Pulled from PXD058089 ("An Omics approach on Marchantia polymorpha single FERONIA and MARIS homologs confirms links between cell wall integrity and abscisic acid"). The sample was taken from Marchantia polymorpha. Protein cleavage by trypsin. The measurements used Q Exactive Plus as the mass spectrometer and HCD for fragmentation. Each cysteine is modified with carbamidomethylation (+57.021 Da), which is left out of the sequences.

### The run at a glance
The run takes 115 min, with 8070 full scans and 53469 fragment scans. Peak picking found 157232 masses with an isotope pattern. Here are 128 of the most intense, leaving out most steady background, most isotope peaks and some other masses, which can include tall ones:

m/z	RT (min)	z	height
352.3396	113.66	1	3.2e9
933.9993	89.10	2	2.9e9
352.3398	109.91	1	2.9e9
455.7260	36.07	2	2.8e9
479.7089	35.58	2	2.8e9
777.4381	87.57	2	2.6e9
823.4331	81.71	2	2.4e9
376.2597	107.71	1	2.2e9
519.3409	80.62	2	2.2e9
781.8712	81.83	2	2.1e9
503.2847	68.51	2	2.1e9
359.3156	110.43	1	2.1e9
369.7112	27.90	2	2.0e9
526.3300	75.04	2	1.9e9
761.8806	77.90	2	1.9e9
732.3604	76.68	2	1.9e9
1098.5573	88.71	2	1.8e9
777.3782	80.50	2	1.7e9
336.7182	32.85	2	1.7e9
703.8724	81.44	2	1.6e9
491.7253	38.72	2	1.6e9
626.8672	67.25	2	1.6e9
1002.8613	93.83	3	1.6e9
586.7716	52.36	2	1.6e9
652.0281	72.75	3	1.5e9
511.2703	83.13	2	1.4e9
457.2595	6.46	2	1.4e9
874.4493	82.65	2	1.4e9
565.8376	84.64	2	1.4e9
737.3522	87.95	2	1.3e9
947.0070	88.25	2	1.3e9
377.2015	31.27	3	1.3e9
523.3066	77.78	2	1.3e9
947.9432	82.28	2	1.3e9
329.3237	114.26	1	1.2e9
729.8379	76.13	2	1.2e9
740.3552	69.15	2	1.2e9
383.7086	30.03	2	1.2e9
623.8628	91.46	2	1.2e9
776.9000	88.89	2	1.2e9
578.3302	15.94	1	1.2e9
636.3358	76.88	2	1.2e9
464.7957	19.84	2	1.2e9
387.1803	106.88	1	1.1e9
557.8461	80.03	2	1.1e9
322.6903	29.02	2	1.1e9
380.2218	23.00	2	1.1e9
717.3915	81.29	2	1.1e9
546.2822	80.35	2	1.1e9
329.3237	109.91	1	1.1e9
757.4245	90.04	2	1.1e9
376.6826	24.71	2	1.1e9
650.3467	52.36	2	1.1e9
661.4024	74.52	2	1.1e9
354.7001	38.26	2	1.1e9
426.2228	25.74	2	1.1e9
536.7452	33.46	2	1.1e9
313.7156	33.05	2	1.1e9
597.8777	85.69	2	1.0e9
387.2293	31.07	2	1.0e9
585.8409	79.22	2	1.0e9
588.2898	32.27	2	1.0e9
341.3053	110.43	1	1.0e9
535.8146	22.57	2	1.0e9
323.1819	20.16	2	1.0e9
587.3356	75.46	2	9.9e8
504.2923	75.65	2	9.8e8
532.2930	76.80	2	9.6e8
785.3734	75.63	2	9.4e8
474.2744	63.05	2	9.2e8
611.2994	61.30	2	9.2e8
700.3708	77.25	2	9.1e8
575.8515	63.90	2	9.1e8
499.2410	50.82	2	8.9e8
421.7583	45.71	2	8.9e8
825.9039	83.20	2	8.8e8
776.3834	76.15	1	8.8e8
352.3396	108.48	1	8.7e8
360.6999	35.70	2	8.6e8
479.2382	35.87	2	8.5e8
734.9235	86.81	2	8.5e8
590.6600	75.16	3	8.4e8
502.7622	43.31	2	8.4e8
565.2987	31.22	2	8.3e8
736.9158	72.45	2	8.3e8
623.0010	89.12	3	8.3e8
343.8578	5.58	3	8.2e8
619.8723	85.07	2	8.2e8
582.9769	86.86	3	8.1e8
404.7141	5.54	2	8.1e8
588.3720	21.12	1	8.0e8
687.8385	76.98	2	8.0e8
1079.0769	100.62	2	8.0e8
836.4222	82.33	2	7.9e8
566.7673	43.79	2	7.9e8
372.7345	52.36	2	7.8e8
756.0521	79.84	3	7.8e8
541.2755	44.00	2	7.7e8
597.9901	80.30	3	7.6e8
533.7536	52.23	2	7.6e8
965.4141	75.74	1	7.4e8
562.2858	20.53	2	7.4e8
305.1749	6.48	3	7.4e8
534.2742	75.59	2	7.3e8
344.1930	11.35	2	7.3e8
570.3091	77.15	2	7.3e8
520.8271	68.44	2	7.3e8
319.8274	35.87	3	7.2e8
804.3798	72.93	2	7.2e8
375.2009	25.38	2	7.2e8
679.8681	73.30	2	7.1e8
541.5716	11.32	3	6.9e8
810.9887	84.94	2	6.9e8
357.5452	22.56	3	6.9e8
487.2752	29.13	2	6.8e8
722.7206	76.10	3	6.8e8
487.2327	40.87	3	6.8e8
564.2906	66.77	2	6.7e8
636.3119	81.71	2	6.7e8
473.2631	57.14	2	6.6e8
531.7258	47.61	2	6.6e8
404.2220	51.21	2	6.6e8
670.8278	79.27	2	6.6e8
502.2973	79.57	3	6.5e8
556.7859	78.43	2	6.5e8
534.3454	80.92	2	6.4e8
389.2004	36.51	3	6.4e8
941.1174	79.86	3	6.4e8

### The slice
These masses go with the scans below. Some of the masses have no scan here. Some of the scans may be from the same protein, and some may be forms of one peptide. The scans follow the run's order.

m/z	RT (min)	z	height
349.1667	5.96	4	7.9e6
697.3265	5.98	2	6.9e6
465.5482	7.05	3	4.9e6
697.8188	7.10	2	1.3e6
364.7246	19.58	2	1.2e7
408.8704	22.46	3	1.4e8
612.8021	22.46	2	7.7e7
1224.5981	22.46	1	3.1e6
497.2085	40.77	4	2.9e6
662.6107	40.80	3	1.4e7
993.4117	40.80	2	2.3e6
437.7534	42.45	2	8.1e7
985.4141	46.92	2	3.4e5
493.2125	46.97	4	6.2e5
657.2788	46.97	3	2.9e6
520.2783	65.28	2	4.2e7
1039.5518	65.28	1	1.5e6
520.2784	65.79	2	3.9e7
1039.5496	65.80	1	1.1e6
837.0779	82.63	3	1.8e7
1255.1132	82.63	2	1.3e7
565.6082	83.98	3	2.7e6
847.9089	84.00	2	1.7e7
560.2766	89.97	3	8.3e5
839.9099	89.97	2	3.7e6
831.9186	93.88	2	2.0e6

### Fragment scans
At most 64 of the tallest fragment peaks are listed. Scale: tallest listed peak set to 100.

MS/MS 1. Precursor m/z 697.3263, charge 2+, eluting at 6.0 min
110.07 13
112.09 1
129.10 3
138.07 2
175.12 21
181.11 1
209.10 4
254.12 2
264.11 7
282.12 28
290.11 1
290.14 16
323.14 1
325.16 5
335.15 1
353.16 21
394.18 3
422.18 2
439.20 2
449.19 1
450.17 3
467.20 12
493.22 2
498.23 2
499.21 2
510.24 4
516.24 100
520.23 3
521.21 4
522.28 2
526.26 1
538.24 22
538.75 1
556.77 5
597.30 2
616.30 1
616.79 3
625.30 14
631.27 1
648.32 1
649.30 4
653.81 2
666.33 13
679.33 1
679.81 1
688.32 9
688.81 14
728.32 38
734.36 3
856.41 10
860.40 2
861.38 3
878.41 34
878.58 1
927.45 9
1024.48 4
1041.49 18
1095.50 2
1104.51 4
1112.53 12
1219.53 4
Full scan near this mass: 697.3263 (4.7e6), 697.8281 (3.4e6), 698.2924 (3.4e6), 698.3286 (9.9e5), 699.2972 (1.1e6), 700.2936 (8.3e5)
Peptide call: SGHANAKPDPEDR (prob. 99%)
Assigned peaks:
516.24 y4
728.32 y6
878.41 b9
282.12 b3
538.24 b6
353.16 b4
175.12 y1
1041.49 y9
290.14 y2
688.81 precursor-NH3++
625.30 y11++
666.33 b7
110.07 Imm-H
467.20 b5
1112.53 y10
856.41 y7
927.45 y8
688.32 precursor-H2O++
264.11 b3-H2O
325.16 a4
556.77 y10++
209.10 int HA
510.24 a6
1219.53 b12
521.21 b6-NH3
1024.48 y9-NH3
1104.51 b11
649.30 b7-NH3
450.17 b5-NH3
394.18 int HANA
520.23 b6-H2O
616.79 y11-NH3++
861.38 b9-NH3
653.81 y12++
1095.50 y10-NH3
439.20 a5
499.21 y4-NH3
498.23 y4-H2O
860.40 b9-H2O
254.12 a3
323.14 int HAN
449.19 b5-H2O
616.30 y11-H2O++
112.09 Imm-R-NH3
648.32 b7-H2O
181.11 int HA-CO
335.15 b4-H2O

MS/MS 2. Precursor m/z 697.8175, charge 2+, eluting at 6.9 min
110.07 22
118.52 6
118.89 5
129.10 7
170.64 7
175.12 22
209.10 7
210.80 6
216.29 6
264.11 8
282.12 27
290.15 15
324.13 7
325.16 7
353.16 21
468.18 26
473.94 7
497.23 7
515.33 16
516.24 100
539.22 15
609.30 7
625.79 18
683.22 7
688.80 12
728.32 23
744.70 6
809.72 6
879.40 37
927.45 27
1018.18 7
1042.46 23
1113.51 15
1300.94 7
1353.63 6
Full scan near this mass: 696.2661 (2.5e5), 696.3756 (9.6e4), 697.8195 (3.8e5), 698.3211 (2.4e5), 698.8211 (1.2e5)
Compared with scan 1, this peptide measures about 0.98 Da heavier. Shared peaks include scan 1's b3, b4, y1, y2, y4, y6 and y8. Shifted by that mass: that scan's b5 to 468.18, b6 to 539.22, b9 to 879.40, y9 to 1042.46, y10 to 1113.51.
Peptide call: SGHAN[Deamidated]AKPDPEDR (prob. 99%)
Assigned peaks:
516.24 y4
879.40 b9
282.12 b3
927.45 y8
468.18 b5
1042.46 y9
728.32 y6
175.12 y1
110.07 Imm-H
353.16 b4
625.79 y11++
290.15 y2
539.22 b6
1113.51 y10
688.80 precursor-H2O++
264.11 b3-H2O
209.10 int HA
324.13 int HAN[Deamidated]
325.16 a4

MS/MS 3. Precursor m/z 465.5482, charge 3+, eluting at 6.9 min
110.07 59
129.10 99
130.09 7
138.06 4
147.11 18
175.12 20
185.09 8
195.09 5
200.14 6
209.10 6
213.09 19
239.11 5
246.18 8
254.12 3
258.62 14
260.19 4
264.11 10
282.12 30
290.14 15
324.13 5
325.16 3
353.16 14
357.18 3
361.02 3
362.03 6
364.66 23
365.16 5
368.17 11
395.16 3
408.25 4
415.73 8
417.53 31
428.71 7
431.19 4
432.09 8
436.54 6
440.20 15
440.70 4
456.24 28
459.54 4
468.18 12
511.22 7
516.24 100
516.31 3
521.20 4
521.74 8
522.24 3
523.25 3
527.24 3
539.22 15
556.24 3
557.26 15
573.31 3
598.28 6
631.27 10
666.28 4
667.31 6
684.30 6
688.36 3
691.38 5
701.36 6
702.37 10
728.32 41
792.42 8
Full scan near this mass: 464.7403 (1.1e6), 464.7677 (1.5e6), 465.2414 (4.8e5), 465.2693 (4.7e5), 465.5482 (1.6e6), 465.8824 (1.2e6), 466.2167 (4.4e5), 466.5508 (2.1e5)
The same neutral mass as scan 2, in a different charge state and at about the same time. Shared peaks include scan 2's b3, b4, b5, b6, y1, y2, y4 and y6.
Peptide call: SGHAN[Deamidated]AKPDPEDR (prob. 99%)
Assigned peaks:
516.24 y4
110.07 Imm-H
728.32 y6
417.53 y11+++
282.12 b3
364.66 y6++
175.12 y1
213.09 int PD
539.22 b6
290.14 y2
557.26 y10++
440.20 b9++
353.16 b4
258.62 y4++
468.18 b5
631.27 y5
264.11 b3-H2O
521.74 y9++
185.09 int PD-CO
428.71 y7++
511.22 a6
667.31 b7
436.54 y12+++
200.14 int AK
209.10 int HA
324.13 int HAN[Deamidated]
195.09 int GH
431.19 b9-H2O++
254.12 a3
325.16 b7-H2O++

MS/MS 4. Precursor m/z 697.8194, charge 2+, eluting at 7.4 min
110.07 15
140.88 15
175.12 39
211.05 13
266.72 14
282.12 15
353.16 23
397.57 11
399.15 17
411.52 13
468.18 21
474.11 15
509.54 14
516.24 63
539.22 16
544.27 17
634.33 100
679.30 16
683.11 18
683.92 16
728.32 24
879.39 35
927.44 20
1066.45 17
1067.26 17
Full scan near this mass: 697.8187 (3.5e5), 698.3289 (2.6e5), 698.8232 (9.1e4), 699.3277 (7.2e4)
The same neutral mass as scan 3, in a different charge state and at about the same time. The peaks in common include scan 3's b3, b4, b5, b6, y1, y4 and y6.
Peptide call: SGHAN[Deamidated]AKPDPEDR (prob. 99%)
Assigned peaks:
516.24 y4
175.12 y1
879.39 b9
728.32 y6
353.16 b4
468.18 b5
927.44 y8
539.22 b6
282.12 b3
110.07 Imm-H

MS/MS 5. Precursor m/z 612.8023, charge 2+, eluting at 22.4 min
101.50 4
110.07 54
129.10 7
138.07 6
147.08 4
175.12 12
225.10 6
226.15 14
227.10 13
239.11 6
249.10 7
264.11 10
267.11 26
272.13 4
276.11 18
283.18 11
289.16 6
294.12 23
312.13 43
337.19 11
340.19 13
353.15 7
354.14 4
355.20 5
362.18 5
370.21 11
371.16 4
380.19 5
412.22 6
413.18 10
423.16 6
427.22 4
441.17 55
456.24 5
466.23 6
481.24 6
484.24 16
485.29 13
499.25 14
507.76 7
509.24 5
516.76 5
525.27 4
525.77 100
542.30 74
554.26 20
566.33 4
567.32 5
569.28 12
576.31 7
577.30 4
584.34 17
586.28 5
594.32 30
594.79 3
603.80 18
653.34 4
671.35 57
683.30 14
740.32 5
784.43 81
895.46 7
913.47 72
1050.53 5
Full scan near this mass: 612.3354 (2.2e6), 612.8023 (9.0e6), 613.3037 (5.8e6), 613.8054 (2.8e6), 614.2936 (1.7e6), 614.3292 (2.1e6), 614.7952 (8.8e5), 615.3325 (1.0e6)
Peptide call: SSHELEGPVNR (prob. 99%)
Assigned peaks:
525.77 y9++
784.43 y7
542.30 y5
913.47 y8
671.35 y6
441.17 b4
110.07 Imm-H
312.13 b3
267.11 int HE
294.12 b3-H2O
554.26 b5
603.80 precursor-H2O++
683.30 b6
485.29 y4
175.12 y1
569.28 y10++
413.18 a4
895.46 y8-H2O
249.10 int HE-H2O
225.10 int SH
239.11 int HE-CO
289.16 y2
423.16 b4-H2O
516.76 y9-H2O++
1050.53 y9
509.24 int HELE
740.32 b7
362.18 int HEL-H2O
380.19 int HEL
354.14 int SHE
147.08 a2
272.13 y2-NH3
653.34 y6-H2O
525.27 y5-NH3

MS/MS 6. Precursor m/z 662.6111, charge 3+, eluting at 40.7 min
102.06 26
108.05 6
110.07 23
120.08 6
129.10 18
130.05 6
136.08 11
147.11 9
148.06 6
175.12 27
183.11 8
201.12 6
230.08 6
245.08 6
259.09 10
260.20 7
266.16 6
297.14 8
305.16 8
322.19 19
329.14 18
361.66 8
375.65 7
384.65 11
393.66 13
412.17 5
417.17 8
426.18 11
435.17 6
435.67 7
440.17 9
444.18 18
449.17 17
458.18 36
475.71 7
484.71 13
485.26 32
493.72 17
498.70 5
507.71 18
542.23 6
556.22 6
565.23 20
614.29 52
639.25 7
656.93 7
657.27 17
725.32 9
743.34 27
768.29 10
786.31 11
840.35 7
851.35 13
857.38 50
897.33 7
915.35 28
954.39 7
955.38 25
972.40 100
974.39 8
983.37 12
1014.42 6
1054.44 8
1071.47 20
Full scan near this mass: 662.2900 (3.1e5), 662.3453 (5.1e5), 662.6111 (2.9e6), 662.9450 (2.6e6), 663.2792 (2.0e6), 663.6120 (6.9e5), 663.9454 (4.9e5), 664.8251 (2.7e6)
Peptide call: HKM[Oxidation]EDEEVDNEEYFR (prob. 99%)
Assigned peaks:
972.40 y7
614.29 y4
857.38 y6
458.18 b7++
915.35 b7
743.34 y5
175.12 y1
102.06 Imm-E
955.38 y7-NH3
110.07 Imm-H
565.23 b9++
1071.47 y8
322.19 y2
507.71 b8++
329.14 b5++
657.27 b5
449.17 b7-H2O++
393.66 b6++
851.35 b7-CH4SO
384.65 b6-H2O++
136.08 Imm-Y
786.31 b6
259.09 int EE
768.29 b6-H2O
725.32 y5-H2O
305.16 y2-NH3
1054.44 y8-NH3
639.25 b5-H2O
954.39 y7-H2O
840.35 y6-NH3
656.93 precursor-NH3+++
245.08 int ED
542.23 b4
120.08 Imm-F
230.08 int DN
266.16 b2
556.22 b9-H2O++
1014.42 b8
498.70 b8-H2O++

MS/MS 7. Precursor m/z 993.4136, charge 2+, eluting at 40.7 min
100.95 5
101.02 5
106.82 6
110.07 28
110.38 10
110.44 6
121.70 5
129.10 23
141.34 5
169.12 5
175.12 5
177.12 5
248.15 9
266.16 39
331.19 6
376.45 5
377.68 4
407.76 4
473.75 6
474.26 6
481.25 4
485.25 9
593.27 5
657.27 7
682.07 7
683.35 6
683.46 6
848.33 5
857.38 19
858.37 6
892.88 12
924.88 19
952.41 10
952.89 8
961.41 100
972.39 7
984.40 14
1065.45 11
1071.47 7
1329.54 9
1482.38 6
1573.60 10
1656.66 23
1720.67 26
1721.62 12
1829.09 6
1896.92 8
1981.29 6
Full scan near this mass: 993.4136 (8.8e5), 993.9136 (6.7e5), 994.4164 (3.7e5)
Same neutral mass as scan 6, in a different charge state and at about the same time. Recurring here: that scan's b2, b5, y1, y6, y7 and y8.
Peptide call: HKM[Oxidation]EDEEVDNEEYFR (prob. 99%)
Assigned peaks:
961.41 precursor-CH4SO++
266.16 b2
110.07 Imm-H
1720.67 y13
1656.66 y13-CH4SO
924.88 y14++
857.38 y6
984.40 precursor-H2O++
892.88 y14-CH4SO++
1065.45 b9-CH4SO
1573.60 y12
248.15 b2-H2O
485.25 y3
1329.54 y10
657.27 b5
972.39 y7
1071.47 y8
175.12 y1
593.27 b5-CH4SO

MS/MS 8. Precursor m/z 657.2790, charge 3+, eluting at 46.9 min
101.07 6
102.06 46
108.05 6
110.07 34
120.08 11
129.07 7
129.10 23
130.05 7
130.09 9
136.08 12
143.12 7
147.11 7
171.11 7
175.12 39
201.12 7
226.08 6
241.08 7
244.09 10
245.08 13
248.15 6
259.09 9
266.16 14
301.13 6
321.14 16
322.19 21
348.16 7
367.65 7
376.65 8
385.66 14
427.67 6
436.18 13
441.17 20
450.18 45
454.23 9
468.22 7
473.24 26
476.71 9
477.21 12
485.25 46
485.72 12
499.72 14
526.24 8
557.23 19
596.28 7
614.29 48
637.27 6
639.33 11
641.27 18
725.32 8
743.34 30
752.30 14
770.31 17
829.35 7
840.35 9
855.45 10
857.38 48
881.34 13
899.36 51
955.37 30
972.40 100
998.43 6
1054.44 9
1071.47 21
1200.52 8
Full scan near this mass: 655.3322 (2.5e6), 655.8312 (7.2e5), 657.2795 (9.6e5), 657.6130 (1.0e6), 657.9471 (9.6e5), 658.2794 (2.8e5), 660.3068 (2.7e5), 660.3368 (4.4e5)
Relative to scan 6, this peptide measures about 16.00 Da lighter. Shared peaks include that scan's b2, y1, y2, y4, y5, y6, y7 and y8. Moved by the same mass, divided by the ion's charge: scan 6's b4 to 526.24, b5 to 641.27, b5++ to 321.14, b6 to 770.31, b6++ to 385.66.
Peptide call: HKMEDEEVDNEEYFR (prob. 99%)
Assigned peaks:
972.40 y7
899.36 b7
614.29 y4
857.38 y6
102.06 Imm-E
485.25 y3
450.18 b7++
175.12 y1
110.07 Imm-H
955.37 y7-NH3
743.34 y5
322.19 y2
1071.47 y8
441.17 b7-H2O++
557.23 b9++
641.27 b5
770.31 b6
321.14 b5++
266.16 b2
499.72 b8++
385.66 b6++
752.30 b6-H2O
881.34 b7-H2O
245.08 int ED
136.08 Imm-Y
120.08 Imm-F
244.09 int NE
1054.44 y8-NH3
259.09 int EE
840.35 y6-NH3
526.24 b4
1200.52 y9
725.32 y5-H2O
376.65 b6-H2O++
596.28 y4-H2O
241.08 int EE-H2O
468.22 y3-NH3
248.15 b2-H2O
998.43 b8
226.08 int NE-H2O

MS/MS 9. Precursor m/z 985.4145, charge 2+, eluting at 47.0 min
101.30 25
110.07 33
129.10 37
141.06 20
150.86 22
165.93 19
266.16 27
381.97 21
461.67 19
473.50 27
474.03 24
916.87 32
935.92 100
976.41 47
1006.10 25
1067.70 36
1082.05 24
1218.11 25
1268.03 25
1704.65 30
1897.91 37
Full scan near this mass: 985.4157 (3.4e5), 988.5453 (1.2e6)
Against scan 7, the neutral mass is about 16.00 Da lighter. Recurring here: scan 7's b2. Moved by the same mass, divided by the ion's charge: scan 7's y13 to 1704.65, y14++ to 916.87.
Peptide call: HKMEDEEVDNEEYFR (prob. 60%)
Assigned peaks:
976.41 precursor-H2O++
110.07 Imm-H
916.87 y14++
1704.65 y13
266.16 b2

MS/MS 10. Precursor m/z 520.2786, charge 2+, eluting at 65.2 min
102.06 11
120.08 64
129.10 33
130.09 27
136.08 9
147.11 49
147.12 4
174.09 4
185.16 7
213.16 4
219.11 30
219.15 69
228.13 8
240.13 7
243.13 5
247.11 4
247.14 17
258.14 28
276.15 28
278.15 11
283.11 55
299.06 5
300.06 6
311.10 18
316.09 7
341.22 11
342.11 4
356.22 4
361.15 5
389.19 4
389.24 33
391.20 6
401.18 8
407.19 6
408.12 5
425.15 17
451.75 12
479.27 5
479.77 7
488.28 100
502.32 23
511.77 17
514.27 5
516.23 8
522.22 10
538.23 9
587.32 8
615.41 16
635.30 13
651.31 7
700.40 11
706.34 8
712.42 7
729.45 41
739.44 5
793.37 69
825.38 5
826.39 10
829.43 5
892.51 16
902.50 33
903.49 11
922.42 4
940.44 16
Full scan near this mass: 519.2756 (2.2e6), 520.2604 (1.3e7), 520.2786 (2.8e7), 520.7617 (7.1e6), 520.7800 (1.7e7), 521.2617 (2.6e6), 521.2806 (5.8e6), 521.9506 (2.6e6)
Peptide call: M[Oxidation]YNLLLEK (prob. 99%)
Assigned peaks:
488.28 precursor-CH4SO++
283.11 a2
147.11 y1
729.45 y6
129.10 y1-H2O
389.24 y3
258.14 y2-H2O
276.15 y2
130.09 y1-NH3
502.32 y4
311.10 b2
511.77 precursor-NH3++
425.15 b3
615.41 y5
892.51 y7
102.06 Imm-E
341.22 int NLL
700.40 b6-CH4SO
136.08 Imm-Y
538.23 b4
587.32 b5-CH4SO
712.42 y6-NH3
651.31 b5
391.20 int YNL
408.12 b3-NH3
361.15 b3-CH4SO
247.11 b2-CH4SO
356.22 y6-H2O++
Probably mixed in: VFSALDEMK [z=2] - b2 247.14, y2 278.15, y3 407.19, y4 522.22, y5 635.30, y6 706.34, y7 793.37, y8 940.44

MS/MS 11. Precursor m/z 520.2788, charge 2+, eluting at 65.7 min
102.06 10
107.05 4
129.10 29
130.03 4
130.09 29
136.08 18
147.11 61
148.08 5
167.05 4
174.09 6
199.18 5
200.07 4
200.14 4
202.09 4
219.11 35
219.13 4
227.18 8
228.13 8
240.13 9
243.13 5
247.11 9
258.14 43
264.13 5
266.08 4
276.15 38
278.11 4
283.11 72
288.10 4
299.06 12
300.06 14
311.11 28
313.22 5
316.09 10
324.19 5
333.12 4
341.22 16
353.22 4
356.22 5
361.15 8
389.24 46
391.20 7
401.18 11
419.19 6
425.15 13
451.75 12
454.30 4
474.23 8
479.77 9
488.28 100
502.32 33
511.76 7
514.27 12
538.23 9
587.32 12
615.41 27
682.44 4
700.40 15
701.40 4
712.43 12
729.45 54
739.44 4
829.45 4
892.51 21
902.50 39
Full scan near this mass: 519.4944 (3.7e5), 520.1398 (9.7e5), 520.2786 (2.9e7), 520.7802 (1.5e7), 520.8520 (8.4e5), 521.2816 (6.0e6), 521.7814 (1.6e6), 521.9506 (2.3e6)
Same precursor as scan 10. Shared peaks include scan 10's b4, y1, y2, y3, y4, y5, y6 and y7.
Peptide call: M[Oxidation]YNLLLEK (prob. 99%)
Assigned peaks:
488.28 precursor-CH4SO++
283.11 a2
147.11 y1
729.45 y6
389.24 y3
258.14 y2-H2O
276.15 y2
502.32 y4
129.10 y1-H2O
130.09 y1-NH3
311.11 b2
615.41 y5
892.51 y7
136.08 Imm-Y
341.22 int NLL
700.40 b6-CH4SO
425.15 b3
587.32 b5-CH4SO
712.43 y6-NH3
102.06 Imm-E
538.23 b4
247.11 b2-CH4SO
227.18 int LL
361.15 b3-CH4SO
228.13 int NL
474.23 b4-CH4SO
391.20 int YNL
511.76 precursor-NH3++
356.22 y6-H2O++
243.13 int LE
199.18 int LL-CO
278.11 int YN
829.45 b7-CH4SO
454.30 int NLLL
200.14 int NL-CO

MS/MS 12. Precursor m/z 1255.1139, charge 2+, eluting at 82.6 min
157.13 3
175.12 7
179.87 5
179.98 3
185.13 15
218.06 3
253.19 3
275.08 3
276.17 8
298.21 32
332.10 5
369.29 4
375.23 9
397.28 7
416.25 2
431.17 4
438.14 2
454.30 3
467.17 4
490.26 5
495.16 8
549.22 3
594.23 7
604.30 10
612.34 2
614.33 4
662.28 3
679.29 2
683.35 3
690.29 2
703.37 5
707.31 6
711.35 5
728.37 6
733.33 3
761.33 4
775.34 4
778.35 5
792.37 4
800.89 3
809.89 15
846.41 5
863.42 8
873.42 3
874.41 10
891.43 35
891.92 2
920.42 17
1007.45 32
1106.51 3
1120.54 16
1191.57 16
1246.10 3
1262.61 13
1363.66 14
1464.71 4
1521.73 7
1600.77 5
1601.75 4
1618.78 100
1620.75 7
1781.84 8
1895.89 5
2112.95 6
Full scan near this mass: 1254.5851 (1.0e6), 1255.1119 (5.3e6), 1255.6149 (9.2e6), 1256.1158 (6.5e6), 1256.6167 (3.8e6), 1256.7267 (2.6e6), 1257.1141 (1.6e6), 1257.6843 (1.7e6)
Peptide call: ALLVGCNYPGTTAALSGCVNDVTR (prob. 99%)
Assigned peaks:
1618.78 y16
891.43 b8
1007.45 y9
298.21 b3
920.42 y8
1120.54 y10
1191.57 y11
185.13 b2
809.89 y16++
1363.66 y13
1262.61 y12
874.41 b8-NH3
604.30 y5
375.23 y3
495.16 int GCNY
276.17 y2
1781.84 y17
397.28 b4
175.12 y1
1521.73 y15
728.37 b7
2112.95 y20
703.37 y6
711.35 b7-NH3
490.26 y4
1895.89 y18
1600.77 y16-H2O
332.10 int GCN
369.29 a4
1601.75 y16-NH3
614.33 b6
1464.71 y14
431.17 int VGCN
1106.51 y21++
157.13 a2
218.06 int GC
454.30 b5
1246.10 precursor-H2O++
873.42 b8-H2O
275.08 int CN
800.89 y16-H2O++
438.14 int CNY

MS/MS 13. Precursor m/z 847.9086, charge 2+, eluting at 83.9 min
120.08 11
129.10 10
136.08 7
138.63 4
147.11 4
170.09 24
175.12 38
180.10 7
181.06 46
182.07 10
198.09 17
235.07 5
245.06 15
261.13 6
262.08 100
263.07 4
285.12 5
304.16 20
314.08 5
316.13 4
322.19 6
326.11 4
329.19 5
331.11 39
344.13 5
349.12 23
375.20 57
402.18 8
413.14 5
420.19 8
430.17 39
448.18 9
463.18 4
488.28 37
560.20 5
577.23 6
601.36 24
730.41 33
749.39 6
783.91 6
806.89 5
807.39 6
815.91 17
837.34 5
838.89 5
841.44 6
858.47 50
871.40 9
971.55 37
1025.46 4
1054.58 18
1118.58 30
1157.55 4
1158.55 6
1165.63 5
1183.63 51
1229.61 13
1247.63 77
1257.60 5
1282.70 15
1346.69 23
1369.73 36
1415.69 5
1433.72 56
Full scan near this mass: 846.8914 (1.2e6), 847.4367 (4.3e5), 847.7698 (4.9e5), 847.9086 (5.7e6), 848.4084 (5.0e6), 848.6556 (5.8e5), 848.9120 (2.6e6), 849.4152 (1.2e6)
Peptide call: NM[Oxidation]SVEM[Oxidation]LQELLAER (prob. 99%)
Assigned peaks:
262.08 b2
1247.63 y10
375.20 y3
1433.72 y12
1183.63 y10-CH4SO
858.47 y7
331.11 b3-H2O
430.17 b4-H2O
175.12 y1
488.28 y4
971.55 y8
1369.73 y12-CH4SO
730.41 y6
1118.58 y9
601.36 y5
349.12 b3
1346.69 y11
304.16 y2
1054.58 y9-CH4SO
198.09 b2-CH4SO
815.91 precursor-CH4SO++
245.06 b2-NH3
1282.70 y11-CH4SO
1229.61 y10-H2O
448.18 b4
420.19 a4
577.23 b5
261.13 int M[Oxidation]L
841.44 y7-NH3
285.12 b3-CH4SO
838.89 precursor-H2O++
235.07 int M[Oxidation]S
837.34 b7
560.20 b5-NH3
463.18 int M[Oxidation]SVE

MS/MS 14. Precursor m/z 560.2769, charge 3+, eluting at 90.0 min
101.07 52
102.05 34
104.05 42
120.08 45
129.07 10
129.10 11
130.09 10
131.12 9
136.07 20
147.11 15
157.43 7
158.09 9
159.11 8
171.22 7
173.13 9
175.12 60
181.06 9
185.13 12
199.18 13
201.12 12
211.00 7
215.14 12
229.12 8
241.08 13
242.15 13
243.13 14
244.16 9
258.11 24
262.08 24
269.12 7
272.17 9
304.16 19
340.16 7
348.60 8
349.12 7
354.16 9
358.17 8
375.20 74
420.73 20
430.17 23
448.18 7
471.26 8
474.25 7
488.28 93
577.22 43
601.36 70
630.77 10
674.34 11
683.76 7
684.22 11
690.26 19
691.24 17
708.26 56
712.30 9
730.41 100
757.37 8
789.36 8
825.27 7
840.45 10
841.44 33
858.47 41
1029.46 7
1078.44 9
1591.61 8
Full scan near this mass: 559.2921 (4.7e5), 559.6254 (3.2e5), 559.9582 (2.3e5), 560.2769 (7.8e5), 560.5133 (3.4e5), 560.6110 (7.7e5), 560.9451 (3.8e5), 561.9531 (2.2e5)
Relative to scan 13, the neutral mass is about 15.99 Da lighter. Recurring here: scan 13's b5, y1, y2, y3, y4, y5, y6 and y7.
Peptide call: NM[Oxidation]SVEMLQELLAER (prob. 99%)
Assigned peaks:
730.41 y6
488.28 y4
375.20 y3
601.36 y5
175.12 y1
708.26 b6
101.07 Imm-Q
577.22 b5
104.05 Imm-M
858.47 y7
102.05 Imm-E
841.44 y7-NH3
262.08 b2
258.11 int QE
430.17 b4-H2O
420.73 y7-H2O++
304.16 y2
690.26 b6-H2O
691.24 b6-NH3
243.13 int EL
242.15 int LQ
201.12 int VE-CO
215.14 int EL-CO
185.13 int LA
840.45 y7-H2O
158.09 y1-NH3
1078.44 b9
229.12 int VE
358.17 y3-NH3
349.12 b3
448.18 b4

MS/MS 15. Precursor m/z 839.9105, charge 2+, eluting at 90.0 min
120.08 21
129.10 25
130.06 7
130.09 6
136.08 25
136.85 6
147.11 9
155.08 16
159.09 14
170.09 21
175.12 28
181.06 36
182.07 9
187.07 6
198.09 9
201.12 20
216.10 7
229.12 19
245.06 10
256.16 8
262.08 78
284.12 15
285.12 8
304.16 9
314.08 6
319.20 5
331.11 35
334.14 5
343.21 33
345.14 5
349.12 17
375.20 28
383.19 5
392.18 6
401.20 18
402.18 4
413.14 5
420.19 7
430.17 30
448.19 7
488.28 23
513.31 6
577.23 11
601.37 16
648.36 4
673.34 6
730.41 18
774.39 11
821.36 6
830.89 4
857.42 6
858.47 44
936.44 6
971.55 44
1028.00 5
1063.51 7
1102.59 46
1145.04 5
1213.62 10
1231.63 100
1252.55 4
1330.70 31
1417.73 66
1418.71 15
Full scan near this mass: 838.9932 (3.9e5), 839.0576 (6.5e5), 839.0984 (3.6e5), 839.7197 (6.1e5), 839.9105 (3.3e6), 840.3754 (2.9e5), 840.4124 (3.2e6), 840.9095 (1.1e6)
Same neutral mass as scan 14, at another charge and at about the same time. Recurring here: scan 14's b5, y1, y2, y3, y4, y5, y6 and y7.
Peptide call: NM[Oxidation]SVEMLQELLAER (prob. 99%)
Assigned peaks:
1231.63 y10
262.08 b2
1417.73 y12
1102.59 y9
971.55 y8
858.47 y7
331.11 b3-H2O
1330.70 y11
430.17 b4-H2O
175.12 y1
375.20 y3
488.28 y4
201.12 int VE-CO
229.12 int VE
730.41 y6
349.12 b3
601.37 y5
577.23 b5
245.06 b2-NH3
1213.62 y10-H2O
198.09 b2-CH4SO
304.16 y2
285.12 b3-CH4SO
420.19 a4
448.19 b4
334.14 int M[Oxidation]SV

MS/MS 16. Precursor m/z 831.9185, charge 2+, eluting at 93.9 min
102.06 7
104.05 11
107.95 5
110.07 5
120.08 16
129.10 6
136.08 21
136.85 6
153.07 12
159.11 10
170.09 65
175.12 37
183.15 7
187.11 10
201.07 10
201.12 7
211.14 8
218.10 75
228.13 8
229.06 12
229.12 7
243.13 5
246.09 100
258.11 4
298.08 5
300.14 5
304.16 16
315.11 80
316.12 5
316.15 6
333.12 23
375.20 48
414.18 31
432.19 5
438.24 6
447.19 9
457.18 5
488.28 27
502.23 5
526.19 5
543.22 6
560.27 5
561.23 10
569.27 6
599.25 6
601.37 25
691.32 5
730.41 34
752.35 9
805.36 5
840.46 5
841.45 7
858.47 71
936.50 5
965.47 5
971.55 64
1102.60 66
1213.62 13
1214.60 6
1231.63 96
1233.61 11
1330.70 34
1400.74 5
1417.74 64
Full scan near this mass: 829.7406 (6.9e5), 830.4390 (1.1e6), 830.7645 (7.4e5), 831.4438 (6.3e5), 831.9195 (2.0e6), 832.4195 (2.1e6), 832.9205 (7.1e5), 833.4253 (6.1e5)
Relative to scan 15, this peptide measures about 15.98 Da lighter. Shared peaks include that scan's y5, y6, y7, y8, y9, y10, y11 and y12. Shifted by that mass: that scan's b5 to 561.23.
Peptide call: NMSVEMLQELLAER (prob. 90%)
Assigned peaks:
246.09 b2
1231.63 y10
315.11 b3-H2O
218.10 a2
858.47 y7
1102.60 y9
971.55 y8
1417.74 y12
375.20 y3
175.12 y1
730.41 y6
1330.70 y11
414.18 b4-H2O
488.28 y4
601.37 y5
333.12 b3
304.16 y2
1213.62 y10-H2O
229.06 b2-NH3
104.05 Imm-M
187.11 int SV
159.11 int SV-CO
561.23 b5
447.19 int MSVE
201.12 int VE-CO
841.45 y7-NH3
229.12 int VE
102.06 Imm-E
1214.60 y10-NH3
316.15 int SVE
805.36 b7
432.19 b4
840.46 y7-H2O
502.23 int EMLQ
243.13 int EL
258.11 int QE

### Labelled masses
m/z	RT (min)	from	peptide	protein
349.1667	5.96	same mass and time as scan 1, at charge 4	SGHANAKPDPEDR	Peptidase C14 caspase domain-containing protein (A0A176VKF0)
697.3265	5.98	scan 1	SGHANAKPDPEDR	Peptidase C14 caspase domain-containing protein (A0A176VKF0)
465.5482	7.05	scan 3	SGHAN[Deamidated]AKPDPEDR	Peptidase C14 caspase domain-containing protein (A0A176VKF0)
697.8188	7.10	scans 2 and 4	SGHAN[Deamidated]AKPDPEDR	Peptidase C14 caspase domain-containing protein (A0A176VKF0)
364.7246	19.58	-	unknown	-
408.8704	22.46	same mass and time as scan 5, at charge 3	SSHELEGPVNR	Peptidase C14 caspase domain-containing protein (A0A176VKF0)
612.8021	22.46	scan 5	SSHELEGPVNR	Peptidase C14 caspase domain-containing protein (A0A176VKF0)
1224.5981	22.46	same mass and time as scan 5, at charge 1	SSHELEGPVNR	Peptidase C14 caspase domain-containing protein (A0A176VKF0)
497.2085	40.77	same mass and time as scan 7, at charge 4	HKM[Oxidation]EDEEVDNEEYFR	Peptidase C14 caspase domain-containing protein (A0A176VKF0)
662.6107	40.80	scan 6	HKM[Oxidation]EDEEVDNEEYFR	Peptidase C14 caspase domain-containing protein (A0A176VKF0)
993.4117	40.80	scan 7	HKM[Oxidation]EDEEVDNEEYFR	Peptidase C14 caspase domain-containing protein (A0A176VKF0)
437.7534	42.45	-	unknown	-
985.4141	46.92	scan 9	HKMEDEEVDNEEYFR (uncertain)	Peptidase C14 caspase domain-containing protein (A0A176VKF0), if the peptide is right
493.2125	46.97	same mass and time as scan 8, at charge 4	HKMEDEEVDNEEYFR	Peptidase C14 caspase domain-containing protein (A0A176VKF0)
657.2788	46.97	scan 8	HKMEDEEVDNEEYFR	Peptidase C14 caspase domain-containing protein (A0A176VKF0)
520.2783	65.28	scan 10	M[Oxidation]YNLLLEK	Peptidase C14 caspase domain-containing protein (A0A176VKF0)
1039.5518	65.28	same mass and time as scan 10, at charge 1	M[Oxidation]YNLLLEK	Peptidase C14 caspase domain-containing protein (A0A176VKF0)
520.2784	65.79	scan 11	M[Oxidation]YNLLLEK	Peptidase C14 caspase domain-containing protein (A0A176VKF0)
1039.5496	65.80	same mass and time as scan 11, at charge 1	M[Oxidation]YNLLLEK	Peptidase C14 caspase domain-containing protein (A0A176VKF0)
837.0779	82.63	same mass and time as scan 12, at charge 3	ALLVGCNYPGTTAALSGCVNDVTR	Peptidase C14 caspase domain-containing protein (A0A176VKF0)
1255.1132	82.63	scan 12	ALLVGCNYPGTTAALSGCVNDVTR	Peptidase C14 caspase domain-containing protein (A0A176VKF0)
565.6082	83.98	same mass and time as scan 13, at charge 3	NM[Oxidation]SVEM[Oxidation]LQELLAER	Peptidase C14 caspase domain-containing protein (A0A176VKF0)
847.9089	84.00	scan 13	NM[Oxidation]SVEM[Oxidation]LQELLAER	Peptidase C14 caspase domain-containing protein (A0A176VKF0)
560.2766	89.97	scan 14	NM[Oxidation]SVEMLQELLAER	Peptidase C14 caspase domain-containing protein (A0A176VKF0)
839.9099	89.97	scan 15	NM[Oxidation]SVEMLQELLAER	Peptidase C14 caspase domain-containing protein (A0A176VKF0)
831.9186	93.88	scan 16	NMSVEMLQELLAER	Peptidase C14 caspase domain-containing protein (A0A176VKF0)

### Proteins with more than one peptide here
- Scans 1, 2, 3, 4, 5, 6, 7, 8, 10, 11, 12, 13, 14, 15 and 16: 6 peptides of Peptidase C14 caspase domain-containing protein (AXG93_237s1000, A0A176VKF0). These scans cover residues 5-36, 185-198 and 261-299 of its 389 residues. Scan 9 may belong here too.